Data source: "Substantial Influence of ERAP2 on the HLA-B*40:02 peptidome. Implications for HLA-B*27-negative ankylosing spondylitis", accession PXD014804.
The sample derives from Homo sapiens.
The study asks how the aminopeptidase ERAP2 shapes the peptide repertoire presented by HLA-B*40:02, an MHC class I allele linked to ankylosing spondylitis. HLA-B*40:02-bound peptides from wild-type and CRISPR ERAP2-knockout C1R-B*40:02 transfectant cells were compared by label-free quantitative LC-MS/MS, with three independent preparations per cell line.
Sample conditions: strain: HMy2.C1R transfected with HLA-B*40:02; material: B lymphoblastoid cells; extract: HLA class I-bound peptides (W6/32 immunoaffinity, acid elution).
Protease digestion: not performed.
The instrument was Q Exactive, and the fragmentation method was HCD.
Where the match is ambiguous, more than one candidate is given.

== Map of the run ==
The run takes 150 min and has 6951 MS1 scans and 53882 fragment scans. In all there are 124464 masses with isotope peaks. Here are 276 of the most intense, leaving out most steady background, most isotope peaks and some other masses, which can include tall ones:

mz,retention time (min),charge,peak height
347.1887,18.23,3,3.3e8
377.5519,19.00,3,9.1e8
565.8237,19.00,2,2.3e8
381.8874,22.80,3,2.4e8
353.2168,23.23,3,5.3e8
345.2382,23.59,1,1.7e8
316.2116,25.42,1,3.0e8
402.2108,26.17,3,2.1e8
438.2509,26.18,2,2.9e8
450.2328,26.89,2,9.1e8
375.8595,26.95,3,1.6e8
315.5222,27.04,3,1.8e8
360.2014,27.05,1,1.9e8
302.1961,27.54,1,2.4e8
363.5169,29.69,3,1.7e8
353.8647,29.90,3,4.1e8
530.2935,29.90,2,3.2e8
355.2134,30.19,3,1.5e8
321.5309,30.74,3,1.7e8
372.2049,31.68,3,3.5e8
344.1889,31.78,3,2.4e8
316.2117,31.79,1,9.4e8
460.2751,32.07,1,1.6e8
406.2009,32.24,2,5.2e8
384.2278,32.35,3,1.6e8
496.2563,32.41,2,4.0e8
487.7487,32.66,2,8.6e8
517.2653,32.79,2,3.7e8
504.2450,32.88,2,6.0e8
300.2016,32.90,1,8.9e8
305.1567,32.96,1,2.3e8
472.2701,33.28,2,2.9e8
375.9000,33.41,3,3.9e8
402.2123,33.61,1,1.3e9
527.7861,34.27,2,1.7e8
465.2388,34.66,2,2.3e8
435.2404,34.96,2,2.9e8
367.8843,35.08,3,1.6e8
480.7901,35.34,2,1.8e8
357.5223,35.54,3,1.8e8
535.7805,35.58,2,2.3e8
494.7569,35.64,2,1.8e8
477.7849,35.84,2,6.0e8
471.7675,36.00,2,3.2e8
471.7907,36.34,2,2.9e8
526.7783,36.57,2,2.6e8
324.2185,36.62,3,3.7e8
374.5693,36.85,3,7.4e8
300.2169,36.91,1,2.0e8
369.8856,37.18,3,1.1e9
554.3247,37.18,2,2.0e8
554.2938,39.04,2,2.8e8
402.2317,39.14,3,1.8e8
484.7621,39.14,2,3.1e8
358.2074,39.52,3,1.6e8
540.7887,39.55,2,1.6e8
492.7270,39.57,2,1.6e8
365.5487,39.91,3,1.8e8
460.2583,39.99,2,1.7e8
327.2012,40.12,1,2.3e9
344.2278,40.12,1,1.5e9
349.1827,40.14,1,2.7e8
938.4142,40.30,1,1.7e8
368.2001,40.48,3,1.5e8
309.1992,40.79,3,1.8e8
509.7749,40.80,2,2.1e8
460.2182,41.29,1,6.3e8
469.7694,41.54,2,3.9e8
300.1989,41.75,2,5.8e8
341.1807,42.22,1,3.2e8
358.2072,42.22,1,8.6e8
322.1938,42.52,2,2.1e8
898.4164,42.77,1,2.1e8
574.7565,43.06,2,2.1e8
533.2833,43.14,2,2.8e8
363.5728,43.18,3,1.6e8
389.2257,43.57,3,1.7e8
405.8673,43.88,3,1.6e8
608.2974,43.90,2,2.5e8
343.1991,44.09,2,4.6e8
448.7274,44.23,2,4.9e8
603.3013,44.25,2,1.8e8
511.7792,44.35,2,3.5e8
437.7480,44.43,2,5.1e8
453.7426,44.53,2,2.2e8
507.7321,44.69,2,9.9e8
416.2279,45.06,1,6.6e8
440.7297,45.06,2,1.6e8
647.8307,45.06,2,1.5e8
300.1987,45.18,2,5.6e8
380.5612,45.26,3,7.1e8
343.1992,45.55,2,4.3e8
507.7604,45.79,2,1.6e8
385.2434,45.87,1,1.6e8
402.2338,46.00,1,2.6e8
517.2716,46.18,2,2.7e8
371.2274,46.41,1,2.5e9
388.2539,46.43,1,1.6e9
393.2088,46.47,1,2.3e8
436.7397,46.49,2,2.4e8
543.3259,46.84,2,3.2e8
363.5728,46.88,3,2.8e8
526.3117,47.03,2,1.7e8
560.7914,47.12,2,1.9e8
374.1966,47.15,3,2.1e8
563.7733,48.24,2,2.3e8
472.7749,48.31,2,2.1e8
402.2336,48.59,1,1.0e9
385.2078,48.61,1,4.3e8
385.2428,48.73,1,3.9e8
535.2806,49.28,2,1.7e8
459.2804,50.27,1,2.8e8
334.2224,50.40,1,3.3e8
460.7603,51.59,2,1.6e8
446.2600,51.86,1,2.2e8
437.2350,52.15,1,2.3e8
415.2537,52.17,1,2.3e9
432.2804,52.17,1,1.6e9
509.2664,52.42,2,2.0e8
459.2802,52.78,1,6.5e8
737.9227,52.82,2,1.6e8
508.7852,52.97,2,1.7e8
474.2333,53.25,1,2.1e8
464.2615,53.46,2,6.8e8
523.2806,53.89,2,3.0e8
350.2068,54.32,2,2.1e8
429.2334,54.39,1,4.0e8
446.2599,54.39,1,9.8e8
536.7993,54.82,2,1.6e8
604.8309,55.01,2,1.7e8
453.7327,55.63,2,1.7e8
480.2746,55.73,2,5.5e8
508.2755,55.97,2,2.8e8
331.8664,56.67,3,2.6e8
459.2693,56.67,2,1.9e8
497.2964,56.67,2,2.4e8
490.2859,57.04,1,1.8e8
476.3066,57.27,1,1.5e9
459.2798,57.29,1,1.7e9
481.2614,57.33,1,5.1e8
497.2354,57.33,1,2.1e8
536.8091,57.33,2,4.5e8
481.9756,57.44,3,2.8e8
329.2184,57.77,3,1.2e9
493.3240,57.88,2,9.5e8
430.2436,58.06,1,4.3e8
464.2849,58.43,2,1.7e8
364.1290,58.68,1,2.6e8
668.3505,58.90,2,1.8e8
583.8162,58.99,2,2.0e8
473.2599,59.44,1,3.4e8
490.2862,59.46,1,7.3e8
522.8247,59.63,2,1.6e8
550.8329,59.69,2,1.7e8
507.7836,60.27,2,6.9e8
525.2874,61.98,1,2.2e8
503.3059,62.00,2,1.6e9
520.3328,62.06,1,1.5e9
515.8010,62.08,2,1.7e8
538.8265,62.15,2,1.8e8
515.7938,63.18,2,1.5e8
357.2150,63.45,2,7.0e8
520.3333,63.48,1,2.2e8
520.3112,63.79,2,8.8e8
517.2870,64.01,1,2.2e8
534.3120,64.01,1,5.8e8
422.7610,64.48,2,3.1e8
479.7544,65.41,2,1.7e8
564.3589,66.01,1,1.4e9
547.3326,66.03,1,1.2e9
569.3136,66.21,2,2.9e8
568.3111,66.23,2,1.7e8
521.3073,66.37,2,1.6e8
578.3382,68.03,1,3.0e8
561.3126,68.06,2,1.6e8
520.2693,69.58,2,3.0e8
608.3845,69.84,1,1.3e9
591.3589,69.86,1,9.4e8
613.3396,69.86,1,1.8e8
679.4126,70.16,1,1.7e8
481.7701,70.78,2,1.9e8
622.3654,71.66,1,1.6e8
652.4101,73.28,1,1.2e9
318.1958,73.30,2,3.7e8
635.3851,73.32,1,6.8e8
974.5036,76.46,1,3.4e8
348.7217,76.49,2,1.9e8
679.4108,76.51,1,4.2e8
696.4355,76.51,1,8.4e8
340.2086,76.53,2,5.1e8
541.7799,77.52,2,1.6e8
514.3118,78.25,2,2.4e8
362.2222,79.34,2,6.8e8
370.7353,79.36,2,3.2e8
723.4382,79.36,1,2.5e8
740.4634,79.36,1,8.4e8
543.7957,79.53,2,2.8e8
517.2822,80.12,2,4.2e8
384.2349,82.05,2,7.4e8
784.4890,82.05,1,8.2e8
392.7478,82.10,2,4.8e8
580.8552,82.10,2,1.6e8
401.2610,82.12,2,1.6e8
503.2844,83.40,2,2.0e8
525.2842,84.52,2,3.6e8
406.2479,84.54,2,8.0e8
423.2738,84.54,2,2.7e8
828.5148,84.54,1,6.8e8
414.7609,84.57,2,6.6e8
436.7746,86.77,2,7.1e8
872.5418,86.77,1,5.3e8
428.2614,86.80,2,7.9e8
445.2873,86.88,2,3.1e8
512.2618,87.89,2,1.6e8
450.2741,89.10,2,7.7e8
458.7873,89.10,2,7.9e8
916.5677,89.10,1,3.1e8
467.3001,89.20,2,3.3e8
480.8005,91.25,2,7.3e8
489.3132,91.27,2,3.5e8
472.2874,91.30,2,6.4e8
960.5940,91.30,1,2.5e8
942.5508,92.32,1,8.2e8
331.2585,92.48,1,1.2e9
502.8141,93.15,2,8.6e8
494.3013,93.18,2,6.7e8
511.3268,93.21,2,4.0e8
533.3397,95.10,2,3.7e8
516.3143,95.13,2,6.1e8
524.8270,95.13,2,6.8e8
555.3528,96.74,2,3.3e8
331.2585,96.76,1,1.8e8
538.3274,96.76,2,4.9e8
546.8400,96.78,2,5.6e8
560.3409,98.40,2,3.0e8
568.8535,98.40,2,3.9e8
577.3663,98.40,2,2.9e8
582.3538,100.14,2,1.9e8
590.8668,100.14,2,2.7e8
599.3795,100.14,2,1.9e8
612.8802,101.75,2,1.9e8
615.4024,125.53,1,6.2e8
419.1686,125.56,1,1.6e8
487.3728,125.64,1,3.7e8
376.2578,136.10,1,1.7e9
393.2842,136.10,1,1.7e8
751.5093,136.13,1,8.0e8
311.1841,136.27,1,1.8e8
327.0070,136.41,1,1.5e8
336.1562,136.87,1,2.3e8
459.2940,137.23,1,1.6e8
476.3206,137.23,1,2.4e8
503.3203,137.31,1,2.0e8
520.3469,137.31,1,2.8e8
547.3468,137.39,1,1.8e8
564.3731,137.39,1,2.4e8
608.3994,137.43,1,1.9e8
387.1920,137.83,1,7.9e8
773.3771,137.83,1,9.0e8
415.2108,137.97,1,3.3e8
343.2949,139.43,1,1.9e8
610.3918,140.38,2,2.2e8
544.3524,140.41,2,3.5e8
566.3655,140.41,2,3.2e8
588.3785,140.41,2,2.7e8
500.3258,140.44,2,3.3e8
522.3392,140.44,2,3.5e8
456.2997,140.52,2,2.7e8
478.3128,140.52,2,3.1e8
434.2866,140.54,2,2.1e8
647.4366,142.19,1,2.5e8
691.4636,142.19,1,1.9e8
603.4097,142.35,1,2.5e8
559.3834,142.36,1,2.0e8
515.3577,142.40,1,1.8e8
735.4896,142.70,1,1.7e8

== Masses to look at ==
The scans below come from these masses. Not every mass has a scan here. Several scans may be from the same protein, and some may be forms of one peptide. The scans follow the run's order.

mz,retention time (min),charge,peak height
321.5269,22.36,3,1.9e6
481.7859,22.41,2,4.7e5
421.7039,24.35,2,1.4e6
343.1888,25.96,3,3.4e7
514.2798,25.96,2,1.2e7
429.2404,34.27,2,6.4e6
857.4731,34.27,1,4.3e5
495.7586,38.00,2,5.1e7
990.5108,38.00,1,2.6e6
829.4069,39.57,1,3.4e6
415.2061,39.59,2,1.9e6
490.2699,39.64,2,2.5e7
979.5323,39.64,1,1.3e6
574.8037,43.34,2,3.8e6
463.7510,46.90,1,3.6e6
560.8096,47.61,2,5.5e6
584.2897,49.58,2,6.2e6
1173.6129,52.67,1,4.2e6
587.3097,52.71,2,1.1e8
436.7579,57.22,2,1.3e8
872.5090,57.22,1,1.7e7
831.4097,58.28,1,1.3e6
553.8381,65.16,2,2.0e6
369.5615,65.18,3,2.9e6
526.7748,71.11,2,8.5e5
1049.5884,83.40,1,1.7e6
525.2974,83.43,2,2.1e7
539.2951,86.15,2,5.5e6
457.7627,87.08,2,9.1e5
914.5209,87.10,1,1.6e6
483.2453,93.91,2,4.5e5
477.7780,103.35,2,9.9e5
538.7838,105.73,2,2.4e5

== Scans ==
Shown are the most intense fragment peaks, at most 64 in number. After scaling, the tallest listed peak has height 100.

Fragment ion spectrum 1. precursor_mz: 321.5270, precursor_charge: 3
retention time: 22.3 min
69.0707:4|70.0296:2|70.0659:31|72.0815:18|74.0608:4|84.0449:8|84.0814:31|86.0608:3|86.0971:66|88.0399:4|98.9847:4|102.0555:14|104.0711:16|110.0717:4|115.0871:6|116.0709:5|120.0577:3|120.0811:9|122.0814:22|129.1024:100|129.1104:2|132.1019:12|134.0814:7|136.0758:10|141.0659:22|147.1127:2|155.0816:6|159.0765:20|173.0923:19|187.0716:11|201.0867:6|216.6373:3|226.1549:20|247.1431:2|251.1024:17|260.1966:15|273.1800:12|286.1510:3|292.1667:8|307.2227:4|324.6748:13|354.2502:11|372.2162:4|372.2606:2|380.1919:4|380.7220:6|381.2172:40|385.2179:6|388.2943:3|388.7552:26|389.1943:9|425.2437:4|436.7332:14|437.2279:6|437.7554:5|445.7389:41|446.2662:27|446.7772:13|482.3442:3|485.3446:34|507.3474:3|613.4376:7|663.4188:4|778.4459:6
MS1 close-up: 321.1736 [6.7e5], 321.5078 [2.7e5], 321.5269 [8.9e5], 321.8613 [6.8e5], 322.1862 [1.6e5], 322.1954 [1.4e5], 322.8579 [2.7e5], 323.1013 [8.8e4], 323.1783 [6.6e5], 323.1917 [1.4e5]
Assignment: ADYKPKKI - 99%
Peak annotations: 70.0659 (imm. P), 84.0814 (imm. K-NH3), 86.0971 (imm. L/I), 88.0399 (imm. D), 132.1019 (y1), 136.0758 (imm. Y), 159.0765 (a2), 187.0716 (b2), 260.1966 (y2), 307.2227 (y5 2+), 354.2502 (int(KPK)), 388.2943 (y3), 388.7552 (y6 2+), 437.7554 (y7-NH3 2+), 446.2662 (y7 2+), 482.3442 (int(KPKK)), 485.3446 (y4), 613.4376 (y5)

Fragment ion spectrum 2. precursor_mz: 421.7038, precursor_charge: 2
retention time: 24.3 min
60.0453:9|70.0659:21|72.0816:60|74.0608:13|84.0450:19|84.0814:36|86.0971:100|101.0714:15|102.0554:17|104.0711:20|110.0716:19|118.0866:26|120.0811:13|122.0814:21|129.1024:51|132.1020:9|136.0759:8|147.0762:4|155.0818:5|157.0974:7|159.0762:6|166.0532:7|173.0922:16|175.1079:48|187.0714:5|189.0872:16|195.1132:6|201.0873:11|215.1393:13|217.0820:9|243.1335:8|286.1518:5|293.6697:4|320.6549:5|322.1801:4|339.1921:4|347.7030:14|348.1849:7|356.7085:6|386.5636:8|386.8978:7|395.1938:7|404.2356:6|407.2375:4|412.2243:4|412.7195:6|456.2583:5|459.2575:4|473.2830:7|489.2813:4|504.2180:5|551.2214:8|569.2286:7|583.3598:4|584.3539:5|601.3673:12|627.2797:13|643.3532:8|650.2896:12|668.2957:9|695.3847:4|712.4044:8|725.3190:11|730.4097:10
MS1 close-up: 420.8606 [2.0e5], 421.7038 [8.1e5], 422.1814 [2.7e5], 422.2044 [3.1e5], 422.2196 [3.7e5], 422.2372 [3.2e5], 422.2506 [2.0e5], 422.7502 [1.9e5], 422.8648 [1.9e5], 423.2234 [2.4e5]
Assignment: GEHSGTVGV - 99%
Peak annotations: 60.0453 (imm. S), 72.0816 (imm. V), 74.0608 (imm. T), 84.0450 (imm. E-H2O), 102.0554 (imm. E), 110.0716 (imm. H), 118.0866 (y1), 157.0974 (y2-H2O), 159.0762 (a2), 175.1079 (y2), 187.0714 (b2), 551.2214 (b6-H2O), 569.2286 (b6), 650.2896 (b7-H2O), 668.2957 (b7), 725.3190 (b8)

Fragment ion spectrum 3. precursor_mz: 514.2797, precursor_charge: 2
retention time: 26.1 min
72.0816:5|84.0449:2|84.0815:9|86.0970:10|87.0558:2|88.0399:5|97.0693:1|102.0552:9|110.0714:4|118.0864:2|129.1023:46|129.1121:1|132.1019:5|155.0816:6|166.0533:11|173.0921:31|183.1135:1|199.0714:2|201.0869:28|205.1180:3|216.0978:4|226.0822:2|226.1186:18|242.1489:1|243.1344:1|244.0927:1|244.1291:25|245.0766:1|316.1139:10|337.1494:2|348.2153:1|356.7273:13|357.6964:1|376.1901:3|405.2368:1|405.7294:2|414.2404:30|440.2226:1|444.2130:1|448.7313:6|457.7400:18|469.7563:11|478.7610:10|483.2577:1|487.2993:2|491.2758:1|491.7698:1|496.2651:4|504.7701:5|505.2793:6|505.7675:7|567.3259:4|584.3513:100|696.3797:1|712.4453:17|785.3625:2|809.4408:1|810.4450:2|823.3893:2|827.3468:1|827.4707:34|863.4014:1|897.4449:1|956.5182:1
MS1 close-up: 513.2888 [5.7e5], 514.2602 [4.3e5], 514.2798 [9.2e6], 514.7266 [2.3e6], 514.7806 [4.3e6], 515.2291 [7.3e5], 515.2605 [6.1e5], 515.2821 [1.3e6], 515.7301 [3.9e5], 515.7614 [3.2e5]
Assignment: AEDKPRAQL - 99%
Peak annotations: 84.0449 (imm. E-H2O), 84.0815 (imm. K-NH3), 86.0970 (imm. L/I), 88.0399 (imm. D), 102.0552 (imm. E), 129.1121 (imm. R), 132.1019 (y1), 173.0921 (a2), 201.0869 (b2), 242.1489 (y2-H2O), 243.1344 (y2-NH3), 244.1291 (int(DK)), 245.0766 (int(ED)), 316.1139 (b3), 348.2153 (y6-NH3 2+), 356.7273 (y6 2+), 376.1901 (b7-NH3 2+), 405.2368 (y7-H2O 2+), 405.7294 (y7-NH3 2+), 414.2404 (y7 2+), 440.2226 (b8-NH3 2+), 444.2130 (b4), 448.7313 (b8 2+), 469.7563 (y8-H2O 2+), 478.7610 (y8 2+), 487.2993 (y4), 505.2793 (precursor-H2O 2+), 505.7675 (precursor-NH3 2+), 567.3259 (y5-NH3), 584.3513 (y5), 712.4453 (y6), 810.4450 (y7-NH3), 827.4707 (y7), 956.5182 (y8)

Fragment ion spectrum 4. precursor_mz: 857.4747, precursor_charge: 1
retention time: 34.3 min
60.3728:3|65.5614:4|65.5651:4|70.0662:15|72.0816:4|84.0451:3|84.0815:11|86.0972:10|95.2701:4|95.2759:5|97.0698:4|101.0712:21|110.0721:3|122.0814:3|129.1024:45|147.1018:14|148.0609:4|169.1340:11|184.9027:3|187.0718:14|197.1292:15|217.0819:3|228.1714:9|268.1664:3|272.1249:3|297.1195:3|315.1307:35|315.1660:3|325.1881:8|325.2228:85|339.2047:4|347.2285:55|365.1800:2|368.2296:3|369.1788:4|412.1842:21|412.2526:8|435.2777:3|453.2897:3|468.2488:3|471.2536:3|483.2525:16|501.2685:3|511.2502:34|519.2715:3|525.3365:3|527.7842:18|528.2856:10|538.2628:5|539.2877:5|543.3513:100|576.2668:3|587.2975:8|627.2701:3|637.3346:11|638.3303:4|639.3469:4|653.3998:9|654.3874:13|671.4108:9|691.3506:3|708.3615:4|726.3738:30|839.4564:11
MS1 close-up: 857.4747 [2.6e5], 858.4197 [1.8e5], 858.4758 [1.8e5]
Assignment: GEQPVKSL - 99%
Peak annotations: 70.0662 (imm. P), 72.0816 (imm. V), 84.0451 (imm. E-H2O), 84.0815 (imm. K-NH3), 86.0972 (imm. L/I), 101.0712 (imm. Q), 169.1340 (int(PV-CO)), 187.0718 (b2), 197.1292 (int(PV)), 228.1714 (int(VK)), 315.1307 (b3), 325.1881 (int(QPV)), 325.2228 (int(PVK)), 347.2285 (y3), 412.1842 (b4), 511.2502 (b5), 525.3365 (y5-H2O), 543.3513 (y5), 639.3469 (b6), 653.3998 (y6-H2O), 654.3874 (y6-NH3), 671.4108 (y6), 726.3738 (b7), 839.4564 (precursor-H2O)

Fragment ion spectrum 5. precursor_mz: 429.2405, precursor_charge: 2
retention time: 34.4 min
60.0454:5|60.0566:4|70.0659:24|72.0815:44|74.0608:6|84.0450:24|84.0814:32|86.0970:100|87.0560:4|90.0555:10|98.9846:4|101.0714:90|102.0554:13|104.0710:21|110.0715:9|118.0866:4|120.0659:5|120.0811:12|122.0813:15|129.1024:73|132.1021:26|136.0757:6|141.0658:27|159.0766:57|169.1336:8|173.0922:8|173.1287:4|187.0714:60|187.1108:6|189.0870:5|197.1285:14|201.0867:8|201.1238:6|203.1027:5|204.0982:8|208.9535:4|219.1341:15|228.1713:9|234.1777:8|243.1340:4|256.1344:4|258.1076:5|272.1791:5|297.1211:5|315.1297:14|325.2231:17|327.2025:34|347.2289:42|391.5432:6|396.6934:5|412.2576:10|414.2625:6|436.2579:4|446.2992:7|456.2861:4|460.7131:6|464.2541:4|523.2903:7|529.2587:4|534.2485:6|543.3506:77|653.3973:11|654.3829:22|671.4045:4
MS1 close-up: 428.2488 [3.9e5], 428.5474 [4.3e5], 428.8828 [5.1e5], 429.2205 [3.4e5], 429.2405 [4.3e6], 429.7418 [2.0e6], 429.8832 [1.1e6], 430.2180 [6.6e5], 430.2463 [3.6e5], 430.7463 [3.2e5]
The same neutral mass as scan 4, at another charge and at about the same time. The peaks in common include that scan's b2, b3, y3, y5 and y6.
Assignment: GEQPVKSL - 99%
Peak annotations: 60.0454 (imm. S), 70.0659 (imm. P), 72.0815 (imm. V), 84.0450 (imm. E-H2O), 84.0814 (imm. K-NH3), 86.0970 (imm. L/I), 101.0714 (imm. Q), 102.0554 (imm. E), 132.1021 (y1), 159.0766 (a2), 169.1336 (int(PV-CO)), 187.0714 (b2), 197.1285 (int(PV)), 201.1238 (y2-H2O), 219.1341 (y2), 228.1713 (int(VK)), 258.1076 (int(EQ)), 272.1791 (y5 2+), 297.1211 (b3-H2O), 315.1297 (b3), 325.2231 (int(PVK)), 327.2025 (y6-H2O 2+), 347.2289 (y3), 412.2576 (int(PVKS)), 446.2992 (y4), 543.3506 (y5), 653.3973 (y6-H2O), 654.3829 (y6-NH3), 671.4045 (y6)

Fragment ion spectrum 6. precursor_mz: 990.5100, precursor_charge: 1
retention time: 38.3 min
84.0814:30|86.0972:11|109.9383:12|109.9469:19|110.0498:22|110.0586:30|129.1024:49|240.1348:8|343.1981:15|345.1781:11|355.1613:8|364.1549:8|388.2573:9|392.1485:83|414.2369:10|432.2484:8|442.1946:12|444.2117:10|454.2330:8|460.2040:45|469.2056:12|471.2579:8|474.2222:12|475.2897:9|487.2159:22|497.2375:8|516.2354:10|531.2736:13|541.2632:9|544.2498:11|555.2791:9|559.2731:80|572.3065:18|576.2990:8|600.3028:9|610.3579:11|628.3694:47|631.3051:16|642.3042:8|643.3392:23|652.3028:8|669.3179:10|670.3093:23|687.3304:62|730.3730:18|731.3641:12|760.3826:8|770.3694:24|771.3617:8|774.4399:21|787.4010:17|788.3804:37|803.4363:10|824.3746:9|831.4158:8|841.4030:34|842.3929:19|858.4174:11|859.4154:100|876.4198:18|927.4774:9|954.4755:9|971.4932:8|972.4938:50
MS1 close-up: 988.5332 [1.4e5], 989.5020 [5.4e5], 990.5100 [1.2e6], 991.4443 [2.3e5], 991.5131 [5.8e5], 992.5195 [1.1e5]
Assignment: SEKDVQTAL - 99%
Peak annotations: 84.0814 (imm. K-NH3), 86.0972 (imm. L/I), 343.1981 (int(KDV)), 345.1781 (b3), 414.2369 (y4-H2O), 432.2484 (y4), 442.1946 (b4-H2O), 444.2117 (int(DVQT)), 460.2040 (b4), 471.2579 (int(KDVQ)), 541.2632 (b5-H2O), 559.2731 (b5), 669.3179 (b6-H2O), 670.3093 (b6-NH3), 687.3304 (b6), 760.3826 (a7), 770.3694 (b7-H2O), 771.3617 (b7-NH3), 774.4399 (y7), 788.3804 (b7), 841.4030 (b8-H2O), 842.3929 (b8-NH3), 859.4154 (b8), 972.4938 (precursor-H2O)

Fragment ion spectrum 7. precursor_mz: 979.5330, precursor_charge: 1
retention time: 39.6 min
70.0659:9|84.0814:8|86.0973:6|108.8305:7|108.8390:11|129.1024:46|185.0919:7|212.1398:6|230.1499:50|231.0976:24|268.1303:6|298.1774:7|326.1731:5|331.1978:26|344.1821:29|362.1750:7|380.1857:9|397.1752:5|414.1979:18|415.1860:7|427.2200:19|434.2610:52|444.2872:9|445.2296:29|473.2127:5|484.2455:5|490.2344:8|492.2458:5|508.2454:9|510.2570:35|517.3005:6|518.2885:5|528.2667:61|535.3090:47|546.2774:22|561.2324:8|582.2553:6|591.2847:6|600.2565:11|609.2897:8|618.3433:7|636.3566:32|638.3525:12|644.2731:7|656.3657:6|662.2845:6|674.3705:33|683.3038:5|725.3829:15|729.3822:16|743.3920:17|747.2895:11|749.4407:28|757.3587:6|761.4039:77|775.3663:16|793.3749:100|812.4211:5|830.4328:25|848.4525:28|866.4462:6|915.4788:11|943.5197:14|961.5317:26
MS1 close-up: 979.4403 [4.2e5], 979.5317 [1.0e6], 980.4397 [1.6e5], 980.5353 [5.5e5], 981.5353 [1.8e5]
Assignment: TELTTKSSL - 99%
Peak annotations: 84.0814 (imm. K-NH3), 86.0973 (imm. L/I), 212.1398 (int(TK-H2O)), 230.1499 (int(TK)), 231.0976 (b2), 331.1978 (int(TTK)), 344.1821 (b3), 427.2200 (b4-H2O), 434.2610 (y4), 445.2296 (b4), 517.3005 (y5-H2O), 528.2667 (b5-H2O), 535.3090 (y5), 546.2774 (b5), 618.3433 (y6-H2O), 636.3566 (y6), 656.3657 (b6-H2O), 674.3705 (b6), 743.3920 (b7-H2O), 749.4407 (y7), 761.4039 (b7), 830.4328 (b8-H2O)
Apparently also in the isolation window: GEPSTQM(ox)TL, 1+, precursor 979.44. Ions: 380.1857 (y3), 508.2454 (y4), 609.2897 (y5), 793.3749 (y7)

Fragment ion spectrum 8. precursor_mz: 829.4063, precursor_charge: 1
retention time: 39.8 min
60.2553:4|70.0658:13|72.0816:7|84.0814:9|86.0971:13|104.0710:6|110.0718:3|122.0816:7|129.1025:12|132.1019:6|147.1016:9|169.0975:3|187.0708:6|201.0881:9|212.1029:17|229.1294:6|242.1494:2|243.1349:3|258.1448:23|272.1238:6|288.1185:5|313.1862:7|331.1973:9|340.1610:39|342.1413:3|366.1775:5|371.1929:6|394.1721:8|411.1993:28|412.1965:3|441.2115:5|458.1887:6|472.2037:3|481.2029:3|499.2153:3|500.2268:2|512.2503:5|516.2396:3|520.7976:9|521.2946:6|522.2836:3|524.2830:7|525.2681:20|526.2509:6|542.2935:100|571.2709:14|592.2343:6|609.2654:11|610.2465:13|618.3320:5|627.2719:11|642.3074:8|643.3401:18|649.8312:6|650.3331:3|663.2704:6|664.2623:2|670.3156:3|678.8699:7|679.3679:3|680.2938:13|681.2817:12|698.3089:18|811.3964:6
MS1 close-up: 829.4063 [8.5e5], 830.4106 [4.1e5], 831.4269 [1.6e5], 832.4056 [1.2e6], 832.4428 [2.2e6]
Assignment: GETPNQAL - 99%
Peak annotations: 70.0658 (imm. P), 86.0971 (imm. L/I), 132.1019 (y1), 187.0708 (b2), 212.1029 (int(PN)), 288.1185 (b3), 313.1862 (y3-H2O), 331.1973 (y3), 340.1610 (int(PNQ)), 411.1993 (int(PNQA)), 441.2115 (int(TPNQ)), 481.2029 (b5-H2O), 499.2153 (b5), 525.2681 (y5-NH3), 542.2935 (y5), 609.2654 (b6-H2O), 610.2465 (b6-NH3), 627.2719 (b6), 643.3401 (y6), 670.3156 (a7), 680.2938 (b7-H2O), 681.2817 (b7-NH3), 698.3089 (b7), 811.3964 (precursor-H2O)

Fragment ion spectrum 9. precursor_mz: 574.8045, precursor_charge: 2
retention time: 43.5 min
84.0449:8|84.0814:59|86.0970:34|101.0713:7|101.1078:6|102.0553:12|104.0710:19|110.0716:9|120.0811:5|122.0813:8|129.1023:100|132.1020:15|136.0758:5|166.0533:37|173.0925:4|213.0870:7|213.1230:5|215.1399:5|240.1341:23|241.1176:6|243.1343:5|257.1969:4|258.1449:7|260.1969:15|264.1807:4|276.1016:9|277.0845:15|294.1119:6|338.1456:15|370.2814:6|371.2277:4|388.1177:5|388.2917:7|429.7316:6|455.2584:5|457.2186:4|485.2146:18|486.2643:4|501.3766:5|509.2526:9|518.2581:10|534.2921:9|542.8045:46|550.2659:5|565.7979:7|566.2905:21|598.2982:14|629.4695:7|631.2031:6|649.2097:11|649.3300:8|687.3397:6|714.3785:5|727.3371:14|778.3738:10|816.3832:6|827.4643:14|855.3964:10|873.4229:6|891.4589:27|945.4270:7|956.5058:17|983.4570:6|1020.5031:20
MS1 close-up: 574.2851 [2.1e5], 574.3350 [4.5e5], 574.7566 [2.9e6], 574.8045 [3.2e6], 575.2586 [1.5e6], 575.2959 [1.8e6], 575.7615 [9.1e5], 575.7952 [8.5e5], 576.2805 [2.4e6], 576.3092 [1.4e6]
Assignment: KELEVRM(ox)DL - 99%
Peak annotations: 84.0449 (imm. E-H2O), 84.0814 (imm. K-NH3), 86.0970 (imm. L/I), 101.1078 (a1), 102.0553 (imm. E), 132.1020 (y1), 240.1341 (b2-H2O), 241.1176 (b2-NH3), 258.1449 (b2), 371.2277 (b3), 486.2643 (y4-CH4SO), 509.2526 (b8 2+), 542.8045 (precursor-CH4SO 2+), 550.2659 (y4), 565.7979 (precursor-H2O 2+), 566.2905 (precursor-NH3 2+), 649.3300 (y5), 714.3785 (y6-CH4SO), 778.3738 (y6), 827.4643 (y7-CH4SO), 891.4589 (y7), 956.5058 (y8-CH4SO), 1020.5031 (y8)
Apparently also in the isolation window: AEHFLEQQM(ox), 2+, precursor 574.76. Ions: 166.0533 (y1), 294.1119 (y2), 338.1456 (b3), 485.2146 (b4), 598.2982 (b5), 727.3371 (b6), 855.3964 (b7), 983.4570 (b8)

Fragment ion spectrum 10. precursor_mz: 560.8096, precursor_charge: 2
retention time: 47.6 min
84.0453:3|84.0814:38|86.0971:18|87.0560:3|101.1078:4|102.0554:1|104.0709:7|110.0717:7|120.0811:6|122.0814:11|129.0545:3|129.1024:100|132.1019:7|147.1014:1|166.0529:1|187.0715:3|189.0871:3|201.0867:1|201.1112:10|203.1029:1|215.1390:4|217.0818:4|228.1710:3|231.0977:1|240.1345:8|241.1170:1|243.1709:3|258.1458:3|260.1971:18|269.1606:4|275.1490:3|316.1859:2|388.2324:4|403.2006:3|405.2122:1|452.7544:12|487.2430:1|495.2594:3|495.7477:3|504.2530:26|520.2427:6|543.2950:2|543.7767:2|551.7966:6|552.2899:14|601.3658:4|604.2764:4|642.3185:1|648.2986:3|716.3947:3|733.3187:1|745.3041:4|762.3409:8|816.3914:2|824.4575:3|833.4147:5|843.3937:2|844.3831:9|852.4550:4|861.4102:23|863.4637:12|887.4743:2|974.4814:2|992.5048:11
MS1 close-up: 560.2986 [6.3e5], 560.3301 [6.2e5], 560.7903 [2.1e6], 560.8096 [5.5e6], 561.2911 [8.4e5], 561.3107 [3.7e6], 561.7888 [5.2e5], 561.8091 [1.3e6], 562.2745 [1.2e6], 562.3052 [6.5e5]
Assignment: KEFDQNVKL - 90%
Peak annotations: 84.0453 (imm. E-H2O), 84.0814 (imm. K-NH3), 86.0971 (imm. L/I), 87.0560 (imm. N), 101.1078 (a1), 102.0554 (imm. E), 120.0811 (imm. F), 132.1019 (y1), 240.1345 (b2-H2O), 241.1170 (b2-NH3), 243.1709 (y2-NH3), 258.1458 (b2), 260.1971 (y2), 405.2122 (b3), 495.2594 (b8 2+), 520.2427 (b4), 551.7966 (precursor-H2O 2+), 552.2899 (precursor-NH3 2+), 601.3658 (y5), 648.2986 (b5), 716.3947 (y6), 762.3409 (b6), 833.4147 (a7), 843.3937 (b7-H2O), 844.3831 (b7-NH3), 861.4102 (b7), 863.4637 (y7), 992.5048 (y8)

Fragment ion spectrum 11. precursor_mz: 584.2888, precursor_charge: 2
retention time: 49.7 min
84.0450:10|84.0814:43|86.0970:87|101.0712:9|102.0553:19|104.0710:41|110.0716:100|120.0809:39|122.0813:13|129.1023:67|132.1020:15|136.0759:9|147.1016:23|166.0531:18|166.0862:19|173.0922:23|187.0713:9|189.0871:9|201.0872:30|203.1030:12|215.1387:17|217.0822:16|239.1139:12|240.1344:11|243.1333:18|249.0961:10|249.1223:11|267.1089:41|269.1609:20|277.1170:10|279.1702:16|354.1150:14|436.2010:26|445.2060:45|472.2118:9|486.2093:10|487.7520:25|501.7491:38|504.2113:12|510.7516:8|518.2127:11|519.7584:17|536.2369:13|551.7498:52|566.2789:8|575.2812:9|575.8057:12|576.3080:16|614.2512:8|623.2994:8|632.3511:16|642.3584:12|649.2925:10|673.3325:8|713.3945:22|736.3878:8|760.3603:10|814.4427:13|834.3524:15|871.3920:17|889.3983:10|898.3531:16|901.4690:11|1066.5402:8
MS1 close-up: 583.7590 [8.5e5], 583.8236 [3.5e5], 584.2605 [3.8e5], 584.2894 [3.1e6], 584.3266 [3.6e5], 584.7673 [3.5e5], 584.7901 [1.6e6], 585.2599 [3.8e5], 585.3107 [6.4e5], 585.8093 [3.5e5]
Assignment: HEYTTKEIF - 99%
Peak annotations: 84.0450 (imm. E-H2O), 84.0814 (imm. K-NH3), 86.0970 (imm. L/I), 102.0553 (imm. E), 110.0716 (imm. H), 120.0809 (imm. F), 136.0759 (imm. Y), 166.0862 (y1), 239.1139 (a2), 249.0961 (b2-H2O), 267.1089 (b2), 279.1702 (y2), 436.2010 (b7-H2O 2+), 445.2060 (b7 2+), 501.7491 (b8 2+), 575.2812 (precursor-H2O 2+), 614.2512 (b5-H2O), 760.3603 (b6), 871.3920 (b7-H2O), 889.3983 (b7), 901.4690 (y7)

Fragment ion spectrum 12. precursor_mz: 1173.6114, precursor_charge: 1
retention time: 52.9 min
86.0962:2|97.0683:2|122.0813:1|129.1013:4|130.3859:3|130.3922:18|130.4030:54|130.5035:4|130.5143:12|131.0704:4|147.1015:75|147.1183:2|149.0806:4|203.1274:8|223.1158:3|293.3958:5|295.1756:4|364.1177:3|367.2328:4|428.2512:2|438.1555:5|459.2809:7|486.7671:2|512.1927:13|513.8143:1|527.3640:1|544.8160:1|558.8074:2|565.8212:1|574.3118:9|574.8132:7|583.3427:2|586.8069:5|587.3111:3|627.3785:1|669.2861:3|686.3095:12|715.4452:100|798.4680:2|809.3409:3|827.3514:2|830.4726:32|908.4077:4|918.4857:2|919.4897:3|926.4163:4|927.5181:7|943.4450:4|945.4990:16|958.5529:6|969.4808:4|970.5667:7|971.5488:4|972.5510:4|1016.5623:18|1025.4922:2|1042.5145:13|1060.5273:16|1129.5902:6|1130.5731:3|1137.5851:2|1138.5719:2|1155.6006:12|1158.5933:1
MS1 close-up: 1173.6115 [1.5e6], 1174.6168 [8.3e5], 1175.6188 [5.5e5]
Assignment: VEDDARGTVVL - 99%
Peak annotations: 86.0962 (imm. L/I), 512.1927 (b5-H2O), 627.3785 (y6-NH3), 669.2861 (b6-NH3), 686.3095 (b6), 715.4452 (y7), 827.3514 (b8-NH3), 830.4726 (y8), 926.4163 (b9-NH3), 943.4450 (b9), 945.4990 (y9), 1025.4922 (b10-NH3), 1042.5145 (b10), 1155.6006 (precursor-H2O)

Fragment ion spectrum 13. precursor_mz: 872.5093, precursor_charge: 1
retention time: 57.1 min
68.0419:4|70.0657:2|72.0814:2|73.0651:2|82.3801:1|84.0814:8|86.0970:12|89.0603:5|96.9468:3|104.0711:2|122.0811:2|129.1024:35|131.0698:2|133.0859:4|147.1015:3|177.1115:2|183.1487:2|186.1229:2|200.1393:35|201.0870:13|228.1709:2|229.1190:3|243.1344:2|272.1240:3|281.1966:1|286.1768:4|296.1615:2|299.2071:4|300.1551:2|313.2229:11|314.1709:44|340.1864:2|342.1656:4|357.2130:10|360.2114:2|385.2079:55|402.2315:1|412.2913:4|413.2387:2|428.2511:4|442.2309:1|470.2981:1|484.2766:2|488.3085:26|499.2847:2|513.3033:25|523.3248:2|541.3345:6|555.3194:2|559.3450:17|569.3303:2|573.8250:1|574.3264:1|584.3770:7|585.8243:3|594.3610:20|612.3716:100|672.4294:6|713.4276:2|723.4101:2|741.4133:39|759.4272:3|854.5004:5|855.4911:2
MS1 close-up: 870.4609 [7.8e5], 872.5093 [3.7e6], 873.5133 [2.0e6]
Assignment: AEIAKVEL - 99%
Peak annotations: 72.0814 (imm. V), 84.0814 (imm. K-NH3), 86.0970 (imm. L/I), 200.1393 (int(AK)), 201.0870 (b2), 228.1709 (int(KV)), 229.1190 (int(VE)), 243.1344 (y2-H2O), 286.1768 (a3), 299.2071 (int(AKV)), 313.2229 (int(IAK)), 314.1709 (b3), 357.2130 (a4), 360.2114 (y3), 385.2079 (b4), 412.2913 (int(IAKV)), 428.2511 (int(AKVE)), 470.2981 (y4-H2O), 488.3085 (y4), 513.3033 (b5), 541.3345 (y5-H2O), 559.3450 (y5), 584.3770 (a6), 594.3610 (b6-H2O), 612.3716 (b6), 672.4294 (y6), 723.4101 (b7-H2O), 741.4133 (b7), 854.5004 (precursor-H2O)

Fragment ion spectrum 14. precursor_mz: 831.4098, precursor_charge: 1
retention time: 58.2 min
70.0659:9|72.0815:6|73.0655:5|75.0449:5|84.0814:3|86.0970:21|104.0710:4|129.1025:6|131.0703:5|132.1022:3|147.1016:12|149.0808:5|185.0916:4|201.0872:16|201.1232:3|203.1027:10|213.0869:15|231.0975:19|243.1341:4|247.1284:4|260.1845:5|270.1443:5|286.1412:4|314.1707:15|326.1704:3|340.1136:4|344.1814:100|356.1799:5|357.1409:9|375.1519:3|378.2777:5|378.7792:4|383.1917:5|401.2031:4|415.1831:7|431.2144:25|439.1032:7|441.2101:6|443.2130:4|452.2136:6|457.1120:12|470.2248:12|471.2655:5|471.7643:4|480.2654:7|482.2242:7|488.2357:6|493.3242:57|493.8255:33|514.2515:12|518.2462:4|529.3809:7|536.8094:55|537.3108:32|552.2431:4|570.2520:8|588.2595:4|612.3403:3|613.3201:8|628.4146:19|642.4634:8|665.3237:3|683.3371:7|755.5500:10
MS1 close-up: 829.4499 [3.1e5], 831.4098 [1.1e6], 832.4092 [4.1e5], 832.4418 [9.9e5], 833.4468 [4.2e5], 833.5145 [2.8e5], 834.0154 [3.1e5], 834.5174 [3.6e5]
Assignment: AELSSPDL - 99%
Peak annotations: 70.0659 (imm. P), 86.0970 (imm. L/I), 132.1022 (y1), 201.0872 (b2), 247.1284 (y2), 314.1707 (b3), 326.1704 (y3-H2O), 344.1814 (y3), 383.1917 (b4-H2O), 401.2031 (b4), 431.2144 (y4), 470.2248 (b5-H2O), 488.2357 (b5), 518.2462 (y5), 613.3201 (y6-H2O)

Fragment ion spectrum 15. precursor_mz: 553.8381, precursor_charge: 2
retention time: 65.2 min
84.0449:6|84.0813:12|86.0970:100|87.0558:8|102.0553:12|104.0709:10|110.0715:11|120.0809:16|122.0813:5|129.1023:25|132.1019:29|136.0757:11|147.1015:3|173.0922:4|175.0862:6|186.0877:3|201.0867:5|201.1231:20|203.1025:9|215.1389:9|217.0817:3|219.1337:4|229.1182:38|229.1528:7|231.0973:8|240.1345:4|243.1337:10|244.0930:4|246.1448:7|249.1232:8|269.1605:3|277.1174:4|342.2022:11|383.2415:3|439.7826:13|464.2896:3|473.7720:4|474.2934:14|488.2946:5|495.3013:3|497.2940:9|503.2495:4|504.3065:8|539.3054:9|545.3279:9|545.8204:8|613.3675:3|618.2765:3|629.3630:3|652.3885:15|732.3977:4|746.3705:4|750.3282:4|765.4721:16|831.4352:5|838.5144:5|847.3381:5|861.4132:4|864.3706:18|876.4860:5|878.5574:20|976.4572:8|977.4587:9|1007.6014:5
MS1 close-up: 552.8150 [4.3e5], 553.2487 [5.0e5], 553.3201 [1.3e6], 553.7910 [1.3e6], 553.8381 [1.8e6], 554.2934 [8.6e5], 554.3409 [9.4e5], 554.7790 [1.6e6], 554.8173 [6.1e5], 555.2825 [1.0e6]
Assignment: VELLIRNHL - 99%
Peak annotations: 84.0449 (imm. E-H2O), 86.0970 (imm. L/I), 87.0558 (imm. N), 102.0553 (imm. E), 110.0715 (imm. H), 132.1019 (y1), 201.1231 (a2), 215.1389 (int(EL-CO)), 229.1182 (b2), 243.1337 (int(EL)), 269.1605 (y2), 342.2022 (b3), 383.2415 (y6 2+), 439.7826 (y7 2+), 488.2946 (b8 2+), 495.3013 (y8-H2O 2+), 504.3065 (y8 2+), 539.3054 (y4), 545.3279 (precursor-NH3 2+), 652.3885 (y5), 765.4721 (y6), 838.5144 (b7), 878.5574 (y7), 1007.6014 (y8)

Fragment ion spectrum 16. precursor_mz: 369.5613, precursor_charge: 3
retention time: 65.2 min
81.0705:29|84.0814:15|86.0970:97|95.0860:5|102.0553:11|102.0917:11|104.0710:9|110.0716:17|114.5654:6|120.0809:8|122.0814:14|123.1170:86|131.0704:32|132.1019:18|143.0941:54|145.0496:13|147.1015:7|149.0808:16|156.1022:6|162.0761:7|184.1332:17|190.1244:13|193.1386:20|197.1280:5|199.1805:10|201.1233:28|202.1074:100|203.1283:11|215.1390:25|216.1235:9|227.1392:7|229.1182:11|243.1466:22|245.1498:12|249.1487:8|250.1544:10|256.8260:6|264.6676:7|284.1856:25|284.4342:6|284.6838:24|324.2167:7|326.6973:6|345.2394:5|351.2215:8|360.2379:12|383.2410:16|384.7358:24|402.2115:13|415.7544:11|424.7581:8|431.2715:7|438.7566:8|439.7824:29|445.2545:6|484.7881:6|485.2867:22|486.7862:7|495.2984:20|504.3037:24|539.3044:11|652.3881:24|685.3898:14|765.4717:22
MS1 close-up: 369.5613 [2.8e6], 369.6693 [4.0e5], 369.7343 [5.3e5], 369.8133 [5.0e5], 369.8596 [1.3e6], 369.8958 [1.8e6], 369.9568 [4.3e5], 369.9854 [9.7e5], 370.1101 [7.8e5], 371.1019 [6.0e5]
The same neutral mass as scan 15, in a different charge state and at about the same time. Recurring here: scan 15's b2, y1, y4, y5, y6, y6 2+, y7 2+ and y8 2+.
Assignment: VELLIRNHL - 99%
Peak annotations: 86.0970 (imm. L/I), 102.0553 (imm. E), 110.0716 (imm. H), 132.1019 (y1), 201.1233 (a2), 229.1182 (b2), 326.6973 (y5 2+), 383.2410 (y6 2+), 431.2715 (y7-NH3 2+), 439.7824 (y7 2+), 495.2984 (y8-H2O 2+), 504.3037 (y8 2+), 539.3044 (y4), 652.3881 (y5), 765.4717 (y6)

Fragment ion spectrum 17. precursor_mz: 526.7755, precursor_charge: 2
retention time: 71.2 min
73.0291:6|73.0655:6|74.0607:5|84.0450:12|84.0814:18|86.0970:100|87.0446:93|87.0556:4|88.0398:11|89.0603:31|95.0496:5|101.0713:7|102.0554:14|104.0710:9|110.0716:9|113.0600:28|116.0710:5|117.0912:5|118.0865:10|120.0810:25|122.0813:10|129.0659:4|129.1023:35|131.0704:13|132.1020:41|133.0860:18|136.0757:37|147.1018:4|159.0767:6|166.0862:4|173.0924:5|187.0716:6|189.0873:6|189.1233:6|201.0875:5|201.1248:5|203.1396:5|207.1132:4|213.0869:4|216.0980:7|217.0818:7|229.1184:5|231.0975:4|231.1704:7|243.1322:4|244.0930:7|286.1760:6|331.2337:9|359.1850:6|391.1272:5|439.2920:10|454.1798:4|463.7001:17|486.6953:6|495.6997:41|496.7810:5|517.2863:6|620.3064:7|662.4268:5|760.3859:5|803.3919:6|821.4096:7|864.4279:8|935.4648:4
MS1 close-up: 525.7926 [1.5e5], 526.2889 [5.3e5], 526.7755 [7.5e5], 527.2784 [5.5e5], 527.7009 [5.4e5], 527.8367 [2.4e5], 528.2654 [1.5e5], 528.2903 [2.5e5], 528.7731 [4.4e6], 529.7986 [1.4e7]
Assignment: NEM(ox)FAIKAL - 99%
Peak annotations: 84.0450 (imm. E-H2O), 84.0814 (imm. K-NH3), 86.0970 (imm. L/I), 87.0556 (a1), 102.0554 (imm. E), 120.0810 (imm. F), 132.1020 (y1), 203.1396 (y2), 216.0980 (a2), 244.0930 (b2), 331.2337 (y3), 391.1272 (b3), 662.4268 (y6)

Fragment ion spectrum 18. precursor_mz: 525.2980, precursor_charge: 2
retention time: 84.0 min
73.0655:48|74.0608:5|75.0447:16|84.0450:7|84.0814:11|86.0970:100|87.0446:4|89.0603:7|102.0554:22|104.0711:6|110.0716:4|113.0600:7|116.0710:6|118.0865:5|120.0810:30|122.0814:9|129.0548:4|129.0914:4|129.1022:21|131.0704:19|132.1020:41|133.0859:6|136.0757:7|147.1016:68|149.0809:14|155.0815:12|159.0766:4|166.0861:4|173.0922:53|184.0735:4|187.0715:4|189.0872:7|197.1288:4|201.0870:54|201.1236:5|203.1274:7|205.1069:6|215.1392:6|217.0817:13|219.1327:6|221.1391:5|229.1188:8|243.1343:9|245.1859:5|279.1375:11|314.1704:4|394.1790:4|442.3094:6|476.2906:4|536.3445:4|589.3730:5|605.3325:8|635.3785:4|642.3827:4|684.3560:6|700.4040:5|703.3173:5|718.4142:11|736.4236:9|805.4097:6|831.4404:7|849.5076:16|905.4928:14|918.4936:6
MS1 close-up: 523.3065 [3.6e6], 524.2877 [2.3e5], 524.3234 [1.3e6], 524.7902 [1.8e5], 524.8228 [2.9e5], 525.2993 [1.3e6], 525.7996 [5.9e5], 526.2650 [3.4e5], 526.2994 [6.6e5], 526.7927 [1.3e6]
Assignment: AELTKVFEI - 85%
Peak annotations: 74.0608 (imm. T), 84.0450 (imm. E-H2O), 84.0814 (imm. K-NH3), 86.0970 (imm. L/I), 102.0554 (imm. E), 120.0810 (imm. F), 132.1020 (y1), 173.0922 (a2), 197.1288 (int(LT-H2O)), 201.0870 (b2), 215.1392 (int(LT)), 243.1343 (y2-H2O), 314.1704 (b3), 476.2906 (int(TKVF)), 635.3785 (y5), 642.3827 (b6), 718.4142 (y6-H2O), 736.4236 (y6), 849.5076 (y7), 918.4936 (b8)

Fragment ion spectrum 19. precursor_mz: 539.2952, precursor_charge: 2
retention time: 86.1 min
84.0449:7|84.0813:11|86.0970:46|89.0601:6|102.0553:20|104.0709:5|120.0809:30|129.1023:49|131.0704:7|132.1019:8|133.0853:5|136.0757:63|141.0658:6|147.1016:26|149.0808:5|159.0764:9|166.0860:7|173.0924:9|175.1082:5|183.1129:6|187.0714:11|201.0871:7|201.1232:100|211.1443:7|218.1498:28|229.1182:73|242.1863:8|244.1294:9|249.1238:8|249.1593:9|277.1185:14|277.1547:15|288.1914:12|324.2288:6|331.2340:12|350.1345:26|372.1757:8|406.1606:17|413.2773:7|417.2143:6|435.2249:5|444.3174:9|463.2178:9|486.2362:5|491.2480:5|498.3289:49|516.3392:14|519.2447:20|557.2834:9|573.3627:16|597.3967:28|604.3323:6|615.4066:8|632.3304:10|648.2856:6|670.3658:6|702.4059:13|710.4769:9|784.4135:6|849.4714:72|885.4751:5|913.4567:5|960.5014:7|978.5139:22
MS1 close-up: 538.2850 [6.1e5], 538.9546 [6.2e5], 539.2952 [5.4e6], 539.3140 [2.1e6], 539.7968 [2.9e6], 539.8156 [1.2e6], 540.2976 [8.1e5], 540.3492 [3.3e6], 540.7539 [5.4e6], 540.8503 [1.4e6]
Assignment: VEFEELLKA - 99%
Peak annotations: 84.0449 (imm. E-H2O), 84.0813 (imm. K-NH3), 86.0970 (imm. L/I), 102.0553 (imm. E), 120.0809 (imm. F), 201.1232 (a2), 218.1498 (y2), 229.1182 (b2), 242.1863 (int(LK)), 249.1238 (int(EF-CO)), 277.1185 (int(EF)), 331.2340 (y3), 372.1757 (int(EEL)), 406.1606 (int(EFE)), 444.3174 (y4), 519.2447 (int(FEEL)), 573.3627 (y5), 702.4059 (y6), 849.4714 (y7), 960.5014 (y8-H2O), 978.5139 (y8)

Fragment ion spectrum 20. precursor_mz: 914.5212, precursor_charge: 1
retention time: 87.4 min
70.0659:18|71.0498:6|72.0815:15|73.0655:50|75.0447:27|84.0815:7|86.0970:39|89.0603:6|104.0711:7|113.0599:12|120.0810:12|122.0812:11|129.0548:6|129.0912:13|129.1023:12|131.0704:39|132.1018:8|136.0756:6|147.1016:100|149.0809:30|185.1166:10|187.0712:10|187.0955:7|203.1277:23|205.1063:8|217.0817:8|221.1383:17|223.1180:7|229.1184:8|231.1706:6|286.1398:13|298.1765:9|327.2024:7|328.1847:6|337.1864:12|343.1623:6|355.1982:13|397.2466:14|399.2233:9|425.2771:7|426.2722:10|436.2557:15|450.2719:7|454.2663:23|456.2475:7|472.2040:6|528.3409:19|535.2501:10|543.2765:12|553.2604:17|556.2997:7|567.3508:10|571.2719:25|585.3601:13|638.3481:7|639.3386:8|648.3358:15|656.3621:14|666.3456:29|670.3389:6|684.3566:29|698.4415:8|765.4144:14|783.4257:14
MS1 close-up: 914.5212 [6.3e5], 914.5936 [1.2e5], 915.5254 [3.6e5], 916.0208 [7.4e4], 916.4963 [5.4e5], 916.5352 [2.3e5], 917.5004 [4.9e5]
Assignment: SEIGPSLVI - 99%
Peak annotations: 70.0659 (imm. P), 72.0815 (imm. V), 86.0970 (imm. L/I), 132.1018 (y1), 217.0817 (b2), 231.1706 (y2), 298.1765 (int(PSL)), 355.1982 (int(IGPS)), 397.2466 (int(PSLV)), 528.3409 (y5), 543.2765 (a6), 553.2604 (b6-H2O), 567.3508 (y6-H2O), 571.2719 (b6), 585.3601 (y6), 656.3621 (a7), 666.3456 (b7-H2O), 684.3566 (b7), 698.4415 (y7), 765.4144 (b8-H2O), 783.4257 (b8)

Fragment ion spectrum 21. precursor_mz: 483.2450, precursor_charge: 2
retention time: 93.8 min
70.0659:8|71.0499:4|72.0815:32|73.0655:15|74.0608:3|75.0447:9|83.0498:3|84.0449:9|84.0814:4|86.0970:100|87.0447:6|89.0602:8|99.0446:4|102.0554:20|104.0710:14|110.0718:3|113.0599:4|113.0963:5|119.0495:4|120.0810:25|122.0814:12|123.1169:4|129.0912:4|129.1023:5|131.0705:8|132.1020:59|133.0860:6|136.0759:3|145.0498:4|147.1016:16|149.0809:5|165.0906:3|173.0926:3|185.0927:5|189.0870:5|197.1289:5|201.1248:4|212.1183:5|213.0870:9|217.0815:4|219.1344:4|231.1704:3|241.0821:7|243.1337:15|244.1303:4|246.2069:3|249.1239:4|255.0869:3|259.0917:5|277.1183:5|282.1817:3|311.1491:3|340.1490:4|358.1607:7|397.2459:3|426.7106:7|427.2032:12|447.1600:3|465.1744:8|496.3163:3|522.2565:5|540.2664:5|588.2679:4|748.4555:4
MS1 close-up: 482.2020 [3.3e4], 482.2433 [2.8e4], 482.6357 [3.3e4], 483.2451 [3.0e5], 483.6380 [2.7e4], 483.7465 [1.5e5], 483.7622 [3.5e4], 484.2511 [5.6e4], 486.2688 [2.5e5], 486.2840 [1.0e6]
Assignment: EEVVTFEL - 60%
Peak annotations: 72.0815 (imm. V), 74.0608 (imm. T), 84.0449 (imm. E-H2O), 86.0970 (imm. L/I), 102.0554 (a1), 120.0810 (imm. F), 132.1020 (y1), 201.1248 (int(VT)), 241.0821 (b2-H2O), 243.1337 (y2-H2O), 249.1239 (int(TF)), 259.0917 (b2), 277.1183 (int(FE)), 340.1490 (b3-H2O), 358.1607 (b3), 540.2664 (b5-H2O)

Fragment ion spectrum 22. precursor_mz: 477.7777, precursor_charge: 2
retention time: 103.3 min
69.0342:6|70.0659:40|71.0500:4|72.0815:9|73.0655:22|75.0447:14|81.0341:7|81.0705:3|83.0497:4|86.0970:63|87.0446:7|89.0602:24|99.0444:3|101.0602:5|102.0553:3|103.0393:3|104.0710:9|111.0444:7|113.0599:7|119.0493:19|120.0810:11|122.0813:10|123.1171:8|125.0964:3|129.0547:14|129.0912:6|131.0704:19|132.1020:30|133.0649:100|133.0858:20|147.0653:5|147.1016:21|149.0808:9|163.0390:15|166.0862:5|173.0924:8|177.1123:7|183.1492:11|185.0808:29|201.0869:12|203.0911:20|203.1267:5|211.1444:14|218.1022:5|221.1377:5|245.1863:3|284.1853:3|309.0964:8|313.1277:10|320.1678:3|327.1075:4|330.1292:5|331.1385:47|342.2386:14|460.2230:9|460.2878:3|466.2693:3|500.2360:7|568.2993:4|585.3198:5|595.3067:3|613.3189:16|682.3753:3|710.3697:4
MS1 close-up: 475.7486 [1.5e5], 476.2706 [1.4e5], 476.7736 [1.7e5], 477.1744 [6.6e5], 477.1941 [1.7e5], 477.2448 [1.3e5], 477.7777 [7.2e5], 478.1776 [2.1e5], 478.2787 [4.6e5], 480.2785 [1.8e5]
Assignment: AEELGLPIL - 99%
Peak annotations: 70.0659 (imm. P), 86.0970 (imm. L/I), 102.0553 (imm. E), 132.1020 (y1), 173.0924 (a2), 201.0869 (b2), 245.1863 (y2), 330.1292 (b3), 342.2386 (y3), 500.2360 (b5), 585.3198 (a6), 595.3067 (b6-H2O), 613.3189 (b6), 682.3753 (a7), 710.3697 (b7)

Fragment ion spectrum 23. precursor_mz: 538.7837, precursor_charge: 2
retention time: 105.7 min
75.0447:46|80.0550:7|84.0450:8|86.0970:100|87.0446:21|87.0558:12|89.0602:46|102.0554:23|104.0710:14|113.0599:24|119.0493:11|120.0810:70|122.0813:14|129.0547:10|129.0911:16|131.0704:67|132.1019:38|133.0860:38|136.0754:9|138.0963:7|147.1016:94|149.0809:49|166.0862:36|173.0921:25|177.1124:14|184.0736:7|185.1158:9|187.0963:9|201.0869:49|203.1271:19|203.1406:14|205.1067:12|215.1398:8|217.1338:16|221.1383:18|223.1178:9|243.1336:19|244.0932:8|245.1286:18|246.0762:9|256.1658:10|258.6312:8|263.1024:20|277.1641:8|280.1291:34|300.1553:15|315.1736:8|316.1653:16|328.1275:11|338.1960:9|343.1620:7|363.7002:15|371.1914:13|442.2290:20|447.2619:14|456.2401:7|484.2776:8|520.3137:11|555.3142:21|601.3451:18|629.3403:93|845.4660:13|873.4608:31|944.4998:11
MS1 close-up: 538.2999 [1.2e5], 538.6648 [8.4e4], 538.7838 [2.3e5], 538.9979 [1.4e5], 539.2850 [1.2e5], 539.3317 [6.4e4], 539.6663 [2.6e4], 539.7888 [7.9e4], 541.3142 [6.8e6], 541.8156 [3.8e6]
Assignment: AEVAALLENF - 99%
Peak annotations: 84.0450 (imm. E-H2O), 86.0970 (imm. L/I), 87.0558 (imm. N), 102.0554 (imm. E), 120.0810 (imm. F), 166.0862 (y1), 173.0921 (a2), 201.0869 (b2), 256.1658 (int(AAL)), 263.1024 (y2-NH3), 280.1291 (y2), 300.1553 (b3), 371.1914 (b4), 442.2290 (b5), 555.3142 (b6)

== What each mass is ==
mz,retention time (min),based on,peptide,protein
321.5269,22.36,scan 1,ADYKPKKI,TOP1
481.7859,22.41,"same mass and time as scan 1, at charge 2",ADYKPKKI,TOP1
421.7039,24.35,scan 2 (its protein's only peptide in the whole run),GEHSGTVGV,KMT5B (rests on one peptide)
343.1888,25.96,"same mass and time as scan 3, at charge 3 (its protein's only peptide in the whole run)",AEDKPRAQL,ELL (rests on one peptide)
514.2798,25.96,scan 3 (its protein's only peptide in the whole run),AEDKPRAQL,ELL (rests on one peptide)
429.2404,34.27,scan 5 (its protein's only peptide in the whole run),GEQPVKSL,PFAS (rests on one peptide)
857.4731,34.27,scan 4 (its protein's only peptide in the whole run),GEQPVKSL,PFAS (rests on one peptide)
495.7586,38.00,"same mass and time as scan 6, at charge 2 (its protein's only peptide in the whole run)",SEKDVQTAL,HSD17B10 (rests on one peptide)
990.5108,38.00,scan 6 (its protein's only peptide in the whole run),SEKDVQTAL,HSD17B10 (rests on one peptide)
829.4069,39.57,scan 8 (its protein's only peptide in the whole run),GETPNQAL,ERCC1 (rests on one peptide)
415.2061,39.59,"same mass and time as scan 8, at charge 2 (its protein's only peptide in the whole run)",GETPNQAL,ERCC1 (rests on one peptide)
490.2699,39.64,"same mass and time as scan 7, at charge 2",TELTTKSSL,MKRN1 (or a close relative)
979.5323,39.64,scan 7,TELTTKSSL,MKRN1 (or a close relative)
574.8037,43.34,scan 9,KELEVRM(ox)DL,TTC17
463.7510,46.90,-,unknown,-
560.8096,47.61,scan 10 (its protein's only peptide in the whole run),KEFDQNVKL,CHORDC1 (rests on one peptide)
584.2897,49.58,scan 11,HEYTTKEIF,TOP1
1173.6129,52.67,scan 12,VEDDARGTVVL,ITGB7
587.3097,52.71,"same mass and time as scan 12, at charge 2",VEDDARGTVVL,ITGB7
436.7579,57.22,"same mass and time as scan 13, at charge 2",AEIAKVEL,NONO
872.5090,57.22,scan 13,AEIAKVEL,NONO
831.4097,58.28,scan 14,AELSSPDL,ITGB7
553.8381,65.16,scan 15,VELLIRNHL,CNOT1
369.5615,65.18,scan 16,VELLIRNHL,CNOT1
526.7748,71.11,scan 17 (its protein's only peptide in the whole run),NEM(ox)FAIKAL,PKN2 (rests on one peptide)
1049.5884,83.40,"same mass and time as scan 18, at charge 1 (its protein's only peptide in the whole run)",AELTKVFEI,GMFB (or a close relative) (rests on one peptide)
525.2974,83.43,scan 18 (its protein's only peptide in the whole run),AELTKVFEI,GMFB (or a close relative) (rests on one peptide)
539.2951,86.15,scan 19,VEFEELLKA,SF3A3
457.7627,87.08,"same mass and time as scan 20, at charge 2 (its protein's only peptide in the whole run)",SEIGPSLVI,RNLS (rests on one peptide)
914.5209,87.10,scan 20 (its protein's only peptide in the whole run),SEIGPSLVI,RNLS (rests on one peptide)
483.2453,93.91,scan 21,EEVVTFEL (uncertain),"MKRN1, if the peptide is right"
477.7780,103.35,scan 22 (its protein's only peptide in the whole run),AEELGLPIL,ACAA1 (rests on one peptide)
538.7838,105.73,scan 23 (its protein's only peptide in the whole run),AEVAALLENF,CXCR3 (rests on one peptide)

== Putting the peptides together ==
- Scans 1 and 11: 2 peptides of DNA topoisomerase 1 (TOP1, P11387). These scans cover residues 145-152 and 266-274 of its 765 residues.
- Scans 12 and 14: 2 peptides of Integrin beta-7 (ITGB7, P26010). These scans cover residues 516-523 and 702-712 of its 798 residues.